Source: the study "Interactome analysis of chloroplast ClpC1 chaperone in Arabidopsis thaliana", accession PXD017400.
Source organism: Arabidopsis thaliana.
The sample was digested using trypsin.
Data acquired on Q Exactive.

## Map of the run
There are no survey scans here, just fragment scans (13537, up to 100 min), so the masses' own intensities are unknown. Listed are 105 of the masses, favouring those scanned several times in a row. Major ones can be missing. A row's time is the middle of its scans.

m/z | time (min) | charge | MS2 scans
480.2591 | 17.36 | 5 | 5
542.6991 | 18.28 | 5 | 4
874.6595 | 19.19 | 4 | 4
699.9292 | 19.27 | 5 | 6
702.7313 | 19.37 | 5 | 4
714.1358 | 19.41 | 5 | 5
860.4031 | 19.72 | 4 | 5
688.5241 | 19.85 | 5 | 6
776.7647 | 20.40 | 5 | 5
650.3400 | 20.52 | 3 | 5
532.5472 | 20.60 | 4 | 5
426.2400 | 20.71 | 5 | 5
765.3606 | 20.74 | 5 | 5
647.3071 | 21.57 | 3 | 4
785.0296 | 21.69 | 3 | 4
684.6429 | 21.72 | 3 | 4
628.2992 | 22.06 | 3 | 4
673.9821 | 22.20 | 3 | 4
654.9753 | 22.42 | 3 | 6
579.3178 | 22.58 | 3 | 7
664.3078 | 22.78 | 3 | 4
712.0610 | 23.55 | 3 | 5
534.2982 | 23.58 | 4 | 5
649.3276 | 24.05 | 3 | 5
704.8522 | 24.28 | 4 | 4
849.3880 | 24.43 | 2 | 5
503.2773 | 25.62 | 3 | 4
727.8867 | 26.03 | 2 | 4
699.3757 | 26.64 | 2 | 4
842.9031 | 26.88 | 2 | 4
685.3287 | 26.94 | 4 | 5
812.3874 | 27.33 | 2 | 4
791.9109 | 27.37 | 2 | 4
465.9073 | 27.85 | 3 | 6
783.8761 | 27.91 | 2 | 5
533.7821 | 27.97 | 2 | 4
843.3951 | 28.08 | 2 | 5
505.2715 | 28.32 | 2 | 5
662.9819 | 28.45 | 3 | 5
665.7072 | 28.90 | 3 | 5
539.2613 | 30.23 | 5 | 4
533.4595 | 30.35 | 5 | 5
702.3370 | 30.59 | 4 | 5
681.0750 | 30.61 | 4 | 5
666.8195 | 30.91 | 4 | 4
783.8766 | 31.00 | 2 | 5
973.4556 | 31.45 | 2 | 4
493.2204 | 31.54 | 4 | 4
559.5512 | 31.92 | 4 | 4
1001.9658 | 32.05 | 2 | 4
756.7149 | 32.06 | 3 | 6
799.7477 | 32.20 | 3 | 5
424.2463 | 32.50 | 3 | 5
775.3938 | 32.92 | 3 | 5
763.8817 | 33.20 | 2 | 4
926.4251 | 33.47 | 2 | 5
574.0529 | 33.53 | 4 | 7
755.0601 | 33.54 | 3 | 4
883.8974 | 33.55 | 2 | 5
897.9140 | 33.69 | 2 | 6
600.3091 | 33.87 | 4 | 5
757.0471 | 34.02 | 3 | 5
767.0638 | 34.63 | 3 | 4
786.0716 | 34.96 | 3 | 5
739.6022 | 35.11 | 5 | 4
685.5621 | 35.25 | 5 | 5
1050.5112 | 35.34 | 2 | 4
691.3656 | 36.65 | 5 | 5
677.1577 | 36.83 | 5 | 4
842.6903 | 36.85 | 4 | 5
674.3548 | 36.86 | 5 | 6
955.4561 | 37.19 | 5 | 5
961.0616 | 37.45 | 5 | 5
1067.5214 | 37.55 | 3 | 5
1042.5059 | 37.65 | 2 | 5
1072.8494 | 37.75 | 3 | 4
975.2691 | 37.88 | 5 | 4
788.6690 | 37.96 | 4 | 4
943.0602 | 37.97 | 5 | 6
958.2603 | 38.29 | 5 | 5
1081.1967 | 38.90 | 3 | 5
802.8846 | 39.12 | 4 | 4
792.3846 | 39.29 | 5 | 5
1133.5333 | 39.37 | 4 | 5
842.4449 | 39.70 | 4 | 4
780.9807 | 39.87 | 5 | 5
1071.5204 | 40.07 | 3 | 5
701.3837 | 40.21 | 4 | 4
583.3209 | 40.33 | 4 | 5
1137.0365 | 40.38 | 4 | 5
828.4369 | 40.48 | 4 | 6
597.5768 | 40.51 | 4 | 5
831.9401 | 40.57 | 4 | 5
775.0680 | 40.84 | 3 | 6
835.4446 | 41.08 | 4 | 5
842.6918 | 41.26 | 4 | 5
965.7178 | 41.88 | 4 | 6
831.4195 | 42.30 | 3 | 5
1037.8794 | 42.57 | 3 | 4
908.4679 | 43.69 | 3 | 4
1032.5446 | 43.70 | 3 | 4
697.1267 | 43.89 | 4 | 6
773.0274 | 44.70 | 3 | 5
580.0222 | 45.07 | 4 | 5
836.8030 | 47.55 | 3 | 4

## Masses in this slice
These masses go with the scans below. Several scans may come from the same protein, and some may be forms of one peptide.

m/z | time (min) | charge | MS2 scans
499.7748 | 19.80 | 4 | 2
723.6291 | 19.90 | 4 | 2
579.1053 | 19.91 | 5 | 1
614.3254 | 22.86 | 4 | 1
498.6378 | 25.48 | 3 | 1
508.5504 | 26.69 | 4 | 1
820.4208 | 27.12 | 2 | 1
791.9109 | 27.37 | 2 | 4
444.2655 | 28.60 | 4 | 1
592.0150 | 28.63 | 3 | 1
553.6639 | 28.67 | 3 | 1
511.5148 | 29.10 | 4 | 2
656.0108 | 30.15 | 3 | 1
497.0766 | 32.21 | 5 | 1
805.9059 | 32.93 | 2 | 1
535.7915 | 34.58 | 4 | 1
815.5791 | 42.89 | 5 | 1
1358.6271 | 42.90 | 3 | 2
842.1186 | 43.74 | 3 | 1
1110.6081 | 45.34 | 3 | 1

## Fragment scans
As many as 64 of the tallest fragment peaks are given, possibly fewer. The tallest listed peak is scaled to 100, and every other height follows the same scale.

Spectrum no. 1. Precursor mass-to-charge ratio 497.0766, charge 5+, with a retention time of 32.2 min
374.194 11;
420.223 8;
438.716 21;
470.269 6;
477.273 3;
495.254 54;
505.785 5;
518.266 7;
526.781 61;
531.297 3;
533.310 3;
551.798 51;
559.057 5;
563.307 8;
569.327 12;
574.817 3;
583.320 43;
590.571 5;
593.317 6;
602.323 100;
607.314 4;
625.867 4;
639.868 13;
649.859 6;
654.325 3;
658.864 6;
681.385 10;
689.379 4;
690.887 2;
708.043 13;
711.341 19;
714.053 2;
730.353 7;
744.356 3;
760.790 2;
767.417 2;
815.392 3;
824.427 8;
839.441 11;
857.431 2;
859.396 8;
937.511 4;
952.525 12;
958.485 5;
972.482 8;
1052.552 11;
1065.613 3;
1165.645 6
Candidates, best first:
1. NVKGPVREGDILTLLESEREAR - 90%
Source protein: Small ribosomal subunit protein eS28z/eS28y (RPS28A, Q9SR73)
Peak identities: [(602.323, "y10++"), (526.781, "b10++"), (495.254, "y8++"), (551.798, "y9++"), (583.320, "b11++"), (438.716, "y7++"), (639.868, "b12++"), (374.194, "y6++"), (1052.552, "b10"), (681.385, "b13-H2O++"), (859.396, "y7-NH3"), (972.482, "y8-NH3"), (518.266, "b10-NH3++"), (730.353, "y6-NH3"), (658.864, "y11++"), (1165.645, "b11"), (649.859, "y11-H2O++"), (593.317, "y10-H2O++"), (937.511, "b9"), (477.273, "y12+++"), (531.297, "y4"), (654.325, "internal PVREGD"), (574.817, "b11-NH3++"), (714.053, "y19+++"), (857.431, "y15-NH3++")]

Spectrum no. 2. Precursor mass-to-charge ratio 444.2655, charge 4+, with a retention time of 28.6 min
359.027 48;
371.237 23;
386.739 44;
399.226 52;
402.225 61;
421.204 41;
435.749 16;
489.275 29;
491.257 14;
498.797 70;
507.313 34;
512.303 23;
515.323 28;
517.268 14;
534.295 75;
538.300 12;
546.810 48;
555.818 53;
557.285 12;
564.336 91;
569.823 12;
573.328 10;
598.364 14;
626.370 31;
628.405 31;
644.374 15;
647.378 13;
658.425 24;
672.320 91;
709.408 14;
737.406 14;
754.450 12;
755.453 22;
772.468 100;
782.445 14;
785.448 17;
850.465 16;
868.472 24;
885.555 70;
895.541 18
Candidates, best first:
1. YKELINQLNIRELK - 90%
Source protein: Small ribosomal subunit protein uS15c (rps15, P56805)
Peak identities: [(772.468, "y6"), (564.336, "y9++"), (534.295, "b4"), (885.555, "y7"), (498.797, "y8-NH3++"), (555.818, "y9-NH3++"), (386.739, "y6++"), (421.204, "b3"), (507.313, "y8++"), (658.425, "y5"), (755.453, "y6-NH3"), (517.268, "b4-NH3"), (647.378, "b5"), (754.450, "y6-H2O")]

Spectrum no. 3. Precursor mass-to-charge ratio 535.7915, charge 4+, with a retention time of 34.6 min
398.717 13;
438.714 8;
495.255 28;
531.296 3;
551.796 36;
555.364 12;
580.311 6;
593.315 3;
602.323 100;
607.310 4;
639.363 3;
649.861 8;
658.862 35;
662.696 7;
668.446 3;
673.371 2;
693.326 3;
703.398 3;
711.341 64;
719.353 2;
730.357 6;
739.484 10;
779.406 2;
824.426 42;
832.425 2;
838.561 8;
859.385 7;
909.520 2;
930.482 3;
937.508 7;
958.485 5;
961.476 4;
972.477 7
Compared with scan 1, this peptide measures about 341.21 Da lighter. Shared peaks include that scan's y4, y7++, y8++, y9++, y10++ and y11++. Shifted by that mass: that scan's b10 to 711.341 (b7 here), b11 to 824.426 (b8 here).
Candidates, best first:
1. GPVREGDILTLLESEREAR - 90%
Source protein: Small ribosomal subunit protein eS28z/eS28y (RPS28A, Q9SR73)
Peak identities: [(602.323, "y10++"), (711.341, "b7"), (824.426, "b8"), (551.796, "y9++"), (658.862, "y11++"), (495.255, "y8++"), (649.861, "y11-H2O++"), (438.714, "y7++"), (859.385, "y7-NH3"), (662.696, "y17+++"), (937.508, "b9"), (972.477, "y8-NH3"), (730.357, "y6-NH3"), (593.315, "y10-H2O++"), (693.326, "b7-H2O"), (531.296, "y4"), (909.520, "a9")]

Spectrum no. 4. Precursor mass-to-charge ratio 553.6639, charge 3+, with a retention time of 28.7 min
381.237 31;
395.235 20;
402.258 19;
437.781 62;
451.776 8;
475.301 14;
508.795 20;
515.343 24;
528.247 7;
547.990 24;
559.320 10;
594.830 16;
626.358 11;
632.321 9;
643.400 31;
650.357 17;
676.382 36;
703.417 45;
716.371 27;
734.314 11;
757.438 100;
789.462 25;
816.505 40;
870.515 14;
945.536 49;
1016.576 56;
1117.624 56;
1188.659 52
Candidates, best first:
1. VRYKELINQLNIR - 90%
Source protein: Small ribosomal subunit protein uS15c (rps15, P56805)
Peak identities: [(757.438, "y6"), (1016.576, "b8"), (676.382, "b5"), (643.400, "y5"), (789.462, "b6"), (547.990, "precursor-NH3+++"), (395.235, "b6++"), (508.795, "b8++"), (870.515, "y7"), (626.358, "y5-NH3"), (451.776, "b7++")]

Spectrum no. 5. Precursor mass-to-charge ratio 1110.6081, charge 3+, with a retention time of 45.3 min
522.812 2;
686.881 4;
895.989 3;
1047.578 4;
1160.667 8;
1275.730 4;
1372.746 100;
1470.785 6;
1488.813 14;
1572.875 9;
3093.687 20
Candidates, best first:
1. SLQSPALKAFGSLSTPTASLPDLNSSALSSILR - 60%
2. anything else - 40%
Source protein: Protein SWOLLEN 1 (SWO1, F4JP43), if the peptide is right
Peak identities: [(1372.746, "y13"), (1488.813, "b15"), (1572.875, "y15"), (1160.667, "y11"), (1470.785, "b15-H2O"), (686.881, "y13++"), (1047.578, "y10")]

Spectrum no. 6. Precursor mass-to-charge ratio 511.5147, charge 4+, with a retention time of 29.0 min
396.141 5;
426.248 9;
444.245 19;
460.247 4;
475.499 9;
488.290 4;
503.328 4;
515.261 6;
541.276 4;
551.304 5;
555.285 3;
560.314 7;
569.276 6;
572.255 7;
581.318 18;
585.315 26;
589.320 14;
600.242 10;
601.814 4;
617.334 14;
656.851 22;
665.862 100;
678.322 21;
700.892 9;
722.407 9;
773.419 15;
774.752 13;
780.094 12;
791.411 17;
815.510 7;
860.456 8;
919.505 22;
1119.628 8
Candidates, best first:
1. SGPDGWIPNTVKIYSHGSK - 90%
Source protein: Embryo-specific protein ATS3B (ATS3B, Q6NPM5)
Peak identities: [(665.862, "y12++"), (919.505, "y8"), (656.851, "y12-H2O++"), (678.322, "y6"), (444.245, "y12+++"), (791.411, "y7"), (617.334, "y11++"), (600.242, "b6"), (722.407, "y13++"), (475.499, "y17++++"), (1119.628, "y10"), (560.314, "y10++"), (569.276, "internal PDGWI"), (515.261, "y5"), (551.304, "y10-H2O++")]

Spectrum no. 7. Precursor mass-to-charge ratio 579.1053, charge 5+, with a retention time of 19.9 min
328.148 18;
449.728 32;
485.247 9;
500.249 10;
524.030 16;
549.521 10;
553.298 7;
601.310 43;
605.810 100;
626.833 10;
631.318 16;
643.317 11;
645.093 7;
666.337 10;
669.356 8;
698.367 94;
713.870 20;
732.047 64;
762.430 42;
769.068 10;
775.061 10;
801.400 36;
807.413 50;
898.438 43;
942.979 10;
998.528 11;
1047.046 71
Candidates, best first:
1. SLVATPETPLQSRPGKTETPSAGHTNSK - 90%
Source protein: Protein SWOLLEN 1 (SWO1, F4JP43)
Peak identities: [(698.367, "b7"), (1047.046, "y20++"), (732.047, "y21+++"), (807.413, "y23+++"), (898.438, "y9"), (449.728, "y9++"), (328.148, "internal TPE"), (643.317, "y6"), (998.528, "y19++"), (500.249, "y10++"), (775.061, "y22+++")]

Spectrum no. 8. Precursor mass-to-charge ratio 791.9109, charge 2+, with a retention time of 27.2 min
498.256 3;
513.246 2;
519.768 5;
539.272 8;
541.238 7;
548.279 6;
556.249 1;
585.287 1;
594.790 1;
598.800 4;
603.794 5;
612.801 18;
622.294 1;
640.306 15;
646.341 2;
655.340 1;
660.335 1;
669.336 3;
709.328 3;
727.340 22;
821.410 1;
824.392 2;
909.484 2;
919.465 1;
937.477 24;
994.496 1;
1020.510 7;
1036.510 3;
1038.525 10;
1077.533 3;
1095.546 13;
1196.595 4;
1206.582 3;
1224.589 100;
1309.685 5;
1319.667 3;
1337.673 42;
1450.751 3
Candidates, best first:
1. STSQHVSPITGEILN - 99%
Source protein: Small ribosomal subunit protein bS16cy (RPS16-1, O65686)
Peak identities: [(1224.589, "b12"), (1337.673, "b13"), (937.477, "b9"), (727.340, "b7"), (612.801, "b12++"), (640.306, "b6"), (1095.546, "b11"), (1038.525, "b10"), (539.272, "b11-H2O++"), (541.238, "b5"), (1020.510, "b10-H2O"), (548.279, "b11++"), (603.794, "b12-H2O++"), (519.768, "b10++"), (1309.685, "a13"), (1196.595, "a12"), (1077.533, "b11-H2O"), (709.328, "b7-H2O"), (1206.582, "b12-H2O"), (1450.751, "b14"), (498.256, "internal PITGE"), (1319.667, "b13-H2O"), (669.336, "b13++"), (513.246, "a5"), (646.341, "y6"), (909.484, "a9"), (824.392, "b8"), (919.465, "b9-H2O"), (622.294, "b6-H2O"), (660.335, "b13-H2O++")]

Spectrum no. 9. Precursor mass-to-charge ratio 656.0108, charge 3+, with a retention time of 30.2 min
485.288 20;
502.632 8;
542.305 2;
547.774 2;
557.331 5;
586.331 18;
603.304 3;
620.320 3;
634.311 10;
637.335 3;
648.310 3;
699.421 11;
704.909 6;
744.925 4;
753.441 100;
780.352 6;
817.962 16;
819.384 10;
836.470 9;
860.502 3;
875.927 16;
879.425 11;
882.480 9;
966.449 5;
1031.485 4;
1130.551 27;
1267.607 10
Candidates, best first:
1. DSEEPFGRIVHITPGVGR - 99%
Source protein: Protein EXECUTER 2, chloroplastic (EX2, Q94AT5)
Peak identities: [(753.441, "y14++"), (1130.551, "b10"), (485.288, "y5"), (586.331, "y6"), (817.962, "y15++"), (699.421, "y7"), (1267.607, "b11"), (634.311, "b11++"), (836.470, "y8"), (882.480, "y16++"), (704.909, "y13++"), (1031.485, "b9"), (744.925, "y14-NH3++")]

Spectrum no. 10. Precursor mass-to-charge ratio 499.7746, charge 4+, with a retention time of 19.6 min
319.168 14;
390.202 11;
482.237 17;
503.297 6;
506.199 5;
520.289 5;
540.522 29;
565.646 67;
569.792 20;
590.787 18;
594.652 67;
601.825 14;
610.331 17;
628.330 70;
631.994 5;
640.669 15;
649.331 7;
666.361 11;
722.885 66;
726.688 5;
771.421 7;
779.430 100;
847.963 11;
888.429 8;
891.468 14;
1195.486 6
Candidates, best first:
1. LTSHLELHRKDYLSQR - 99%
Source protein: Small ribosomal subunit protein uS15c (rps15, P56805)
Peak identities: [(779.430, "y12++"), (628.330, "y15+++"), (594.652, "y14+++"), (565.646, "y13+++"), (722.885, "y11++"), (601.825, "y9++"), (891.468, "y14++"), (390.202, "y3"), (847.963, "y13++"), (666.361, "y5"), (649.331, "y5-NH3"), (503.297, "y4")]

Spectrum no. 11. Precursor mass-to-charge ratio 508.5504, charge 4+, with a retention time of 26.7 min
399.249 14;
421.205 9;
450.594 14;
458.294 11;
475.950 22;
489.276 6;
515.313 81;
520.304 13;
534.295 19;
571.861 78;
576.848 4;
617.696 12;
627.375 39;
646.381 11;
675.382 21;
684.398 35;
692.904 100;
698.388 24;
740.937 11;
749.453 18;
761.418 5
Against scan 2, this peptide measures about 257.14 Da heavier. Recurring here: that scan's b3 and b4. Moved by the same mass, divided by the ion's charge: that scan's y6++ to 515.313 (y8++ here), y9++ to 692.904 (y11++ here).
Candidates, best first:
1. YKELINQLNIRELKTR - 99%
Source protein: Small ribosomal subunit protein uS15c (rps15, P56805)
Peak identities: [(692.904, "y11++"), (515.313, "y8++"), (571.861, "y9++"), (627.375, "y10-NH3++"), (684.398, "b11-H2O++"), (534.295, "b4"), (749.453, "y12++"), (740.937, "y12-NH3++"), (458.294, "y7++"), (646.381, "y5"), (421.205, "b3"), (761.418, "b6")]

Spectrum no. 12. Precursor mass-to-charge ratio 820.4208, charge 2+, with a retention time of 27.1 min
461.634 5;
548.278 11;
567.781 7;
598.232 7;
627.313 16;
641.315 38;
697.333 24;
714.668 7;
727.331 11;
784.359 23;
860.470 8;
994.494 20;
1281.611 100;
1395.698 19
Candidates, best first:
1. STSQH[+57.0215]VSPITGEILN - 15%
2. [+57.0215]-STSQHVSPITGEILN - 15%
3. anything else - 70%
Same sequence; the site is what is uncertain.
Source protein: Small ribosomal subunit protein bS16cy (RPS16-1, O65686), if the peptide is right
Peak identities, assuming the first: [(1281.611, "b12"), (641.315, "b12++"), (697.333, "b6"), (784.359, "b7"), (994.494, "b9"), (548.278, "b10++"), (567.781, "b11-H2O++")]

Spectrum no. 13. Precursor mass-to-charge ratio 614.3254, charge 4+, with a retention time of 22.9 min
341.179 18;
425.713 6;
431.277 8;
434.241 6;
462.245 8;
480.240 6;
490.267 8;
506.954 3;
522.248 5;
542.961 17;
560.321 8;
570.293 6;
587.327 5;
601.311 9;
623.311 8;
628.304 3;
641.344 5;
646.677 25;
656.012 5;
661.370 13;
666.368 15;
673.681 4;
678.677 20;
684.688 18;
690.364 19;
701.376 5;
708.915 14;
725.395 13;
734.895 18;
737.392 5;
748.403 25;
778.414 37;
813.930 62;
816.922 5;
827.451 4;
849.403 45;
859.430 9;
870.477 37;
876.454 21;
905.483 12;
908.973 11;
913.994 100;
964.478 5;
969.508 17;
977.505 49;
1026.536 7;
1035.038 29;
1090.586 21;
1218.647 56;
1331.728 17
Candidates, best first:
1. TNAVNQSLASHIQITQSTEKQR - 99%
Source protein: Protein SWOLLEN 1 (SWO1, F4JP43)
Peak identities: [(913.994, "y16++"), (813.930, "y14++"), (1218.647, "y10"), (977.505, "y8"), (778.414, "y13++"), (870.477, "y15++"), (1035.038, "y18++"), (748.403, "y6"), (1090.586, "y9"), (876.454, "y7"), (690.364, "y18+++"), (734.895, "y12++"), (969.508, "y17-NH3++"), (1331.728, "y11"), (542.961, "y14+++"), (666.368, "y11++"), (661.370, "y5"), (905.483, "y16-NH3++"), (601.311, "y10-NH3++"), (859.430, "y7-NH3"), (431.277, "y3"), (560.321, "y4"), (490.267, "y12+++"), (1026.536, "y18-NH3++"), (628.304, "b6")]

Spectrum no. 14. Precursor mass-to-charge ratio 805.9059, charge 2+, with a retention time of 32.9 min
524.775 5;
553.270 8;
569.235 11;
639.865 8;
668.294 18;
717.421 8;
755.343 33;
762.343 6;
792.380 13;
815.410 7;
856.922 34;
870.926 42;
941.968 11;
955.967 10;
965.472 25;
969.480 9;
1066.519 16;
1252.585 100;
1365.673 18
Candidates, best first:
1. [+27.9949]-STSQHVSPITGEILN - 25%
2. STS[+27.9949]QHVSPITGEILN - 25%
3. S[+27.9949]TSQHVSPITGEILN - 20%
4. ST[+27.9949]SQHVSPITGEILN - 15%
5. anything else - 15%
Same sequence; the site is what is uncertain.
Source protein: Small ribosomal subunit protein bS16cy (RPS16-1, O65686)
Peak identities, assuming the first: [(1252.585, "b12"), (755.343, "b7"), (965.472, "b9"), (668.294, "b6"), (1365.673, "b13"), (1066.519, "b10"), (569.235, "b5"), (553.270, "b11-H2O++")]

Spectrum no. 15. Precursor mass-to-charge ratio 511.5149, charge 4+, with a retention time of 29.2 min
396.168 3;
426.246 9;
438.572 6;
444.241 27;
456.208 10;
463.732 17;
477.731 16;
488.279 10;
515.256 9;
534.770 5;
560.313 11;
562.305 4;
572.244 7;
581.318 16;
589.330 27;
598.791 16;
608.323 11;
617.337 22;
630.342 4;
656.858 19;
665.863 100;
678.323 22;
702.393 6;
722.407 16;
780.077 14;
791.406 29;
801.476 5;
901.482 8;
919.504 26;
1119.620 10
The same precursor as scan 6 and at about the same time. The peaks in common include scan 6's y7, y8, y10, y10++, y11++, y12++, y12+++ and y13++.
Candidates, best first:
1. SGPDGWIPNTVKIYSHGSK - 99%
Source protein: Embryo-specific protein ATS3B (ATS3B, Q6NPM5)
Peak identities: [(665.863, "y12++"), (791.406, "y7"), (444.241, "y12+++"), (919.504, "y8"), (678.323, "y6"), (617.337, "y11++"), (656.858, "y12-H2O++"), (722.407, "y13++"), (560.313, "y10++"), (608.323, "y11-H2O++"), (1119.620, "y10"), (515.256, "y5"), (901.482, "y16++")]

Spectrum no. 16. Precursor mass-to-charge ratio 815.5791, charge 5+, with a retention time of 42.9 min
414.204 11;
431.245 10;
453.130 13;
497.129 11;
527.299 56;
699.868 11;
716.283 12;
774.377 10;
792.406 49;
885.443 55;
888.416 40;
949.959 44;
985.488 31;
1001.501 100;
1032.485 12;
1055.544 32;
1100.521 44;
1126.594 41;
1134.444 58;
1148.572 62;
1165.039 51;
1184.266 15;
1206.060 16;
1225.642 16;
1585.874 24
Candidates, best first:
1. AEESTEGETEAVVENAVETEAEGEGEATVAAEEAKPPWK - 90%
Source protein: Large ribosomal subunit protein bL19cy (At5g47190, Q8RXX5)
Peak identities: [(1134.444, "b11"), (527.299, "y4"), (885.443, "y17++"), (1165.039, "y22++"), (792.406, "y15++"), (1100.521, "y21++"), (949.959, "y18++"), (1126.594, "y10"), (1055.544, "y9"), (985.488, "y19++"), (1225.642, "y11"), (1206.060, "y23-NH3++")]

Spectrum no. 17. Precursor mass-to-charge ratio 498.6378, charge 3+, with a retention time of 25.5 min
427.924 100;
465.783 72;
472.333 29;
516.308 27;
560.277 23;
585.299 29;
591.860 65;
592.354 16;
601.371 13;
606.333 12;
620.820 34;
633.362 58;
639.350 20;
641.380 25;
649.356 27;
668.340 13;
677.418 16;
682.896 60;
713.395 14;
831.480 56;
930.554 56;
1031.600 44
Candidates, best first:
1. IVHITPGVGRFIGK - 90%
Source protein: Protein EXECUTER 2, chloroplastic (EX2, Q94AT5)
Peak identities: [(427.924, "y12+++"), (465.783, "y9++"), (930.554, "y9"), (1031.600, "y10"), (516.308, "y10++"), (641.380, "y12++"), (677.418, "y6")]

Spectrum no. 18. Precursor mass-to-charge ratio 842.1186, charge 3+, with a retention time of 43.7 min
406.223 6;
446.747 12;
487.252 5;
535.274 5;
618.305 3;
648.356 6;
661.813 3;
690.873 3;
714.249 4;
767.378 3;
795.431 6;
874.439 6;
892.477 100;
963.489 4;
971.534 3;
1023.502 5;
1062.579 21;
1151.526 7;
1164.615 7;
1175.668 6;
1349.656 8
Candidates, best first:
1. VVSTETAKAFADELGIPFLETSAK - 90%
Source protein: Ras-related protein RABD2b (RABD2B, Q9FPJ4) (or a close relative)
Peak identities: [(892.477, "y8"), (1062.579, "y10"), (446.747, "y8++"), (1349.656, "b13"), (795.431, "y7"), (648.356, "y6"), (406.223, "y4"), (1175.668, "y11"), (535.274, "y5"), (487.252, "internal PFLE")]

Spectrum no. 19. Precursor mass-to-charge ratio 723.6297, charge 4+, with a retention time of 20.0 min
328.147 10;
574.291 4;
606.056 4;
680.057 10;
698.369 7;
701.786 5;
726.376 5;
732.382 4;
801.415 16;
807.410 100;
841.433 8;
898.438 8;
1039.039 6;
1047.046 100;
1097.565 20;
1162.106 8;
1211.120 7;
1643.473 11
The same neutral mass as scan 7, in a different charge state and at about the same time. Recurring here: that scan's b7, y9, y20++ and y23+++.
Candidates, best first:
1. SLVATPETPLQSRPGKTETPSAGHTNSK - 60%
2. anything else - 40%
Source protein: Protein SWOLLEN 1 (SWO1, F4JP43), if the peptide is right
Peak identities: [(1047.046, "y20++"), (807.410, "y23+++"), (1097.565, "y21++"), (1162.106, "y22++"), (898.438, "y9"), (698.369, "b7")]

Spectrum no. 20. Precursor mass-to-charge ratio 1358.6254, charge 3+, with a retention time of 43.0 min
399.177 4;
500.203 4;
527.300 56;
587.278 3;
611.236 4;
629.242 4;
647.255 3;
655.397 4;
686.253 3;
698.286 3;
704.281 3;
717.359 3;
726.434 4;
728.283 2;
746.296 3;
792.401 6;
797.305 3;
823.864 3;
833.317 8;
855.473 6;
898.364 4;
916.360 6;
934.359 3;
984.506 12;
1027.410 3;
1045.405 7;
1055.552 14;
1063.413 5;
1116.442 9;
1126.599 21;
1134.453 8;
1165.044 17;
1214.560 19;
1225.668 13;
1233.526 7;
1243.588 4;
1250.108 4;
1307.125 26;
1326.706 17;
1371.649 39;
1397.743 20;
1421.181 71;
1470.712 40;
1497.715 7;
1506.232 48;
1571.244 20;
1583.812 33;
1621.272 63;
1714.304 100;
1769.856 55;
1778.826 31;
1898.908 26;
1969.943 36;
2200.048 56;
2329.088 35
The same neutral mass as scan 16, at another charge and at about the same time. Recurring here: that scan's b11, y4, y9, y10, y11, y15++ and y22++.
Candidates, best first:
1. AEESTEGETEAVVENAVETEAEGEGEATVAAEEAKPPWK - 99%
Source protein: Large ribosomal subunit protein bL19cy (At5g47190, Q8RXX5)
Peak identities: [(1714.304, "y33++"), (1421.181, "y27++"), (1621.272, "y31++"), (527.300, "y4"), (2200.048, "y21"), (1769.856, "y17"), (1506.232, "y29++"), (1470.712, "y28++"), (1371.649, "y26++"), (1969.943, "y19"), (2329.088, "y22"), (1583.812, "y15"), (1778.826, "y34++"), (1898.908, "y18"), (1307.125, "y25++"), (1126.599, "y10"), (1397.743, "y13"), (1214.560, "y23++"), (1165.044, "y22++"), (1326.706, "y12"), (1055.552, "y9"), (1225.668, "y11"), (984.506, "y8"), (1116.442, "b11-H2O"), (833.317, "b8"), (1134.453, "b11"), (1045.405, "b10-H2O"), (1497.715, "y29-NH3++"), (1233.526, "b12"), (916.360, "b9-H2O"), (792.401, "y15++"), (855.473, "y7"), (1063.413, "b10"), (655.397, "y5"), (726.434, "y6"), (1250.108, "y24++"), (500.203, "b5-H2O"), (629.242, "b6-H2O"), (934.359, "b9"), (647.255, "b6"), (686.253, "b7-H2O"), (704.281, "b7")]

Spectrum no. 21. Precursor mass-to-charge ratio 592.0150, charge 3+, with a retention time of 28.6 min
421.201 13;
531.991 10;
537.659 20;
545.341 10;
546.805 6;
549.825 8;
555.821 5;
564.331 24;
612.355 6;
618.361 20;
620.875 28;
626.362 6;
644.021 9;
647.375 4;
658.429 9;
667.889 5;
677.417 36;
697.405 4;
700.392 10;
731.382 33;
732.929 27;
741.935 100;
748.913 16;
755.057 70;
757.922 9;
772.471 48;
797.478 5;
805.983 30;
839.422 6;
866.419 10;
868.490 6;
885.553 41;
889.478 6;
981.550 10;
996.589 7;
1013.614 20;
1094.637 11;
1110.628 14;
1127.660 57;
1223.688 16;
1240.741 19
Same neutral mass as scan 2, in a different charge state and at about the same time. Recurring here: scan 2's b5, y5, y6, y7 and y9++.
Candidates, best first:
1. YKELINQLNIRELK - 99%
Source protein: Small ribosomal subunit protein uS15c (rps15, P56805)
Peak identities: [(741.935, "y12++"), (1127.660, "y9"), (772.471, "y6"), (885.553, "y7"), (677.417, "y11++"), (805.983, "y13++"), (620.875, "y10++"), (732.929, "y12-H2O++"), (564.331, "y9++"), (1013.614, "y8"), (537.659, "y13+++"), (1240.741, "y10"), (748.913, "b12-H2O++"), (1110.628, "y9-NH3"), (545.341, "y4"), (658.429, "y5"), (757.922, "b12++"), (996.589, "y8-NH3"), (889.478, "b7"), (612.355, "y10-NH3++"), (797.478, "y13-NH3++"), (555.821, "y9-NH3++"), (647.375, "b5")]

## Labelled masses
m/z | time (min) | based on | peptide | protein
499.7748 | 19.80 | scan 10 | LTSHLELHRKDYLSQR | rps15
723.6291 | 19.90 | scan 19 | SLVATPETPLQSRPGKTETPSAGHTNSK (uncertain) | SWO1, if the peptide is right
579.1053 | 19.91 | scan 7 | SLVATPETPLQSRPGKTETPSAGHTNSK | SWO1
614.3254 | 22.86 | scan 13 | TNAVNQSLASHIQITQSTEKQR | SWO1
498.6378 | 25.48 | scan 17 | IVHITPGVGRFIGK | EX2
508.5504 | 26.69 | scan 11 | YKELINQLNIRELKTR | rps15
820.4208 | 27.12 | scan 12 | STSQH[+57.0215]VSPITGEILN (only a guess) | RPS16-1, if the peptide is right
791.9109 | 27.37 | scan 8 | STSQHVSPITGEILN | RPS16-1
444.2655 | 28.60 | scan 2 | YKELINQLNIRELK | rps15
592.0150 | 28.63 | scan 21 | YKELINQLNIRELK | rps15
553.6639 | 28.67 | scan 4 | VRYKELINQLNIR | rps15
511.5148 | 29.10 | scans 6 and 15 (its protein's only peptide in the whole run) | SGPDGWIPNTVKIYSHGSK | ATS3B (rests on one peptide)
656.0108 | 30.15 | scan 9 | DSEEPFGRIVHITPGVGR | EX2
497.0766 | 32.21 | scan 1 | NVKGPVREGDILTLLESEREAR | RPS28A
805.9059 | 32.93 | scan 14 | [+27.9949]-STSQHVSPITGEILN (site uncertain) | RPS16-1
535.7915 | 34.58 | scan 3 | GPVREGDILTLLESEREAR | RPS28A
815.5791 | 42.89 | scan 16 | AEESTEGETEAVVENAVETEAEGEGEATVAAEEAKPPWK | At5g47190
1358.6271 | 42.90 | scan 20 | AEESTEGETEAVVENAVETEAEGEGEATVAAEEAKPPWK | At5g47190
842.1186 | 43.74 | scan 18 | VVSTETAKAFADELGIPFLETSAK | RABD2B (or a close relative)
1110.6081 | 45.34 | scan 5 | SLQSPALKAFGSLSTPTASLPDLNSSALSSILR (uncertain) | SWO1, if the peptide is right

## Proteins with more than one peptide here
- Scans 1 and 3: 2 peptides of Small ribosomal subunit protein eS28z/eS28y (RPS28A, Q9SR73). These scans cover residues 40-61 of its 64 residues.
- Scans 2, 4, 10, 11 and 21: 4 peptides of Small ribosomal subunit protein uS15c (rps15, P56805). These scans cover residues 34-49 and 71-88 of its 88 residues.
- Scans 7 and 13: 2 peptides of Protein SWOLLEN 1 (SWO1, F4JP43). These scans cover residues 894-915 and 1008-1035 of its 2037 residues. Scans 5 and 19 may belong here too.
- Scans 9 and 17: 2 peptides of Protein EXECUTER 2, chloroplastic (EX2, Q94AT5). These scans cover residues 181-202 of its 651 residues.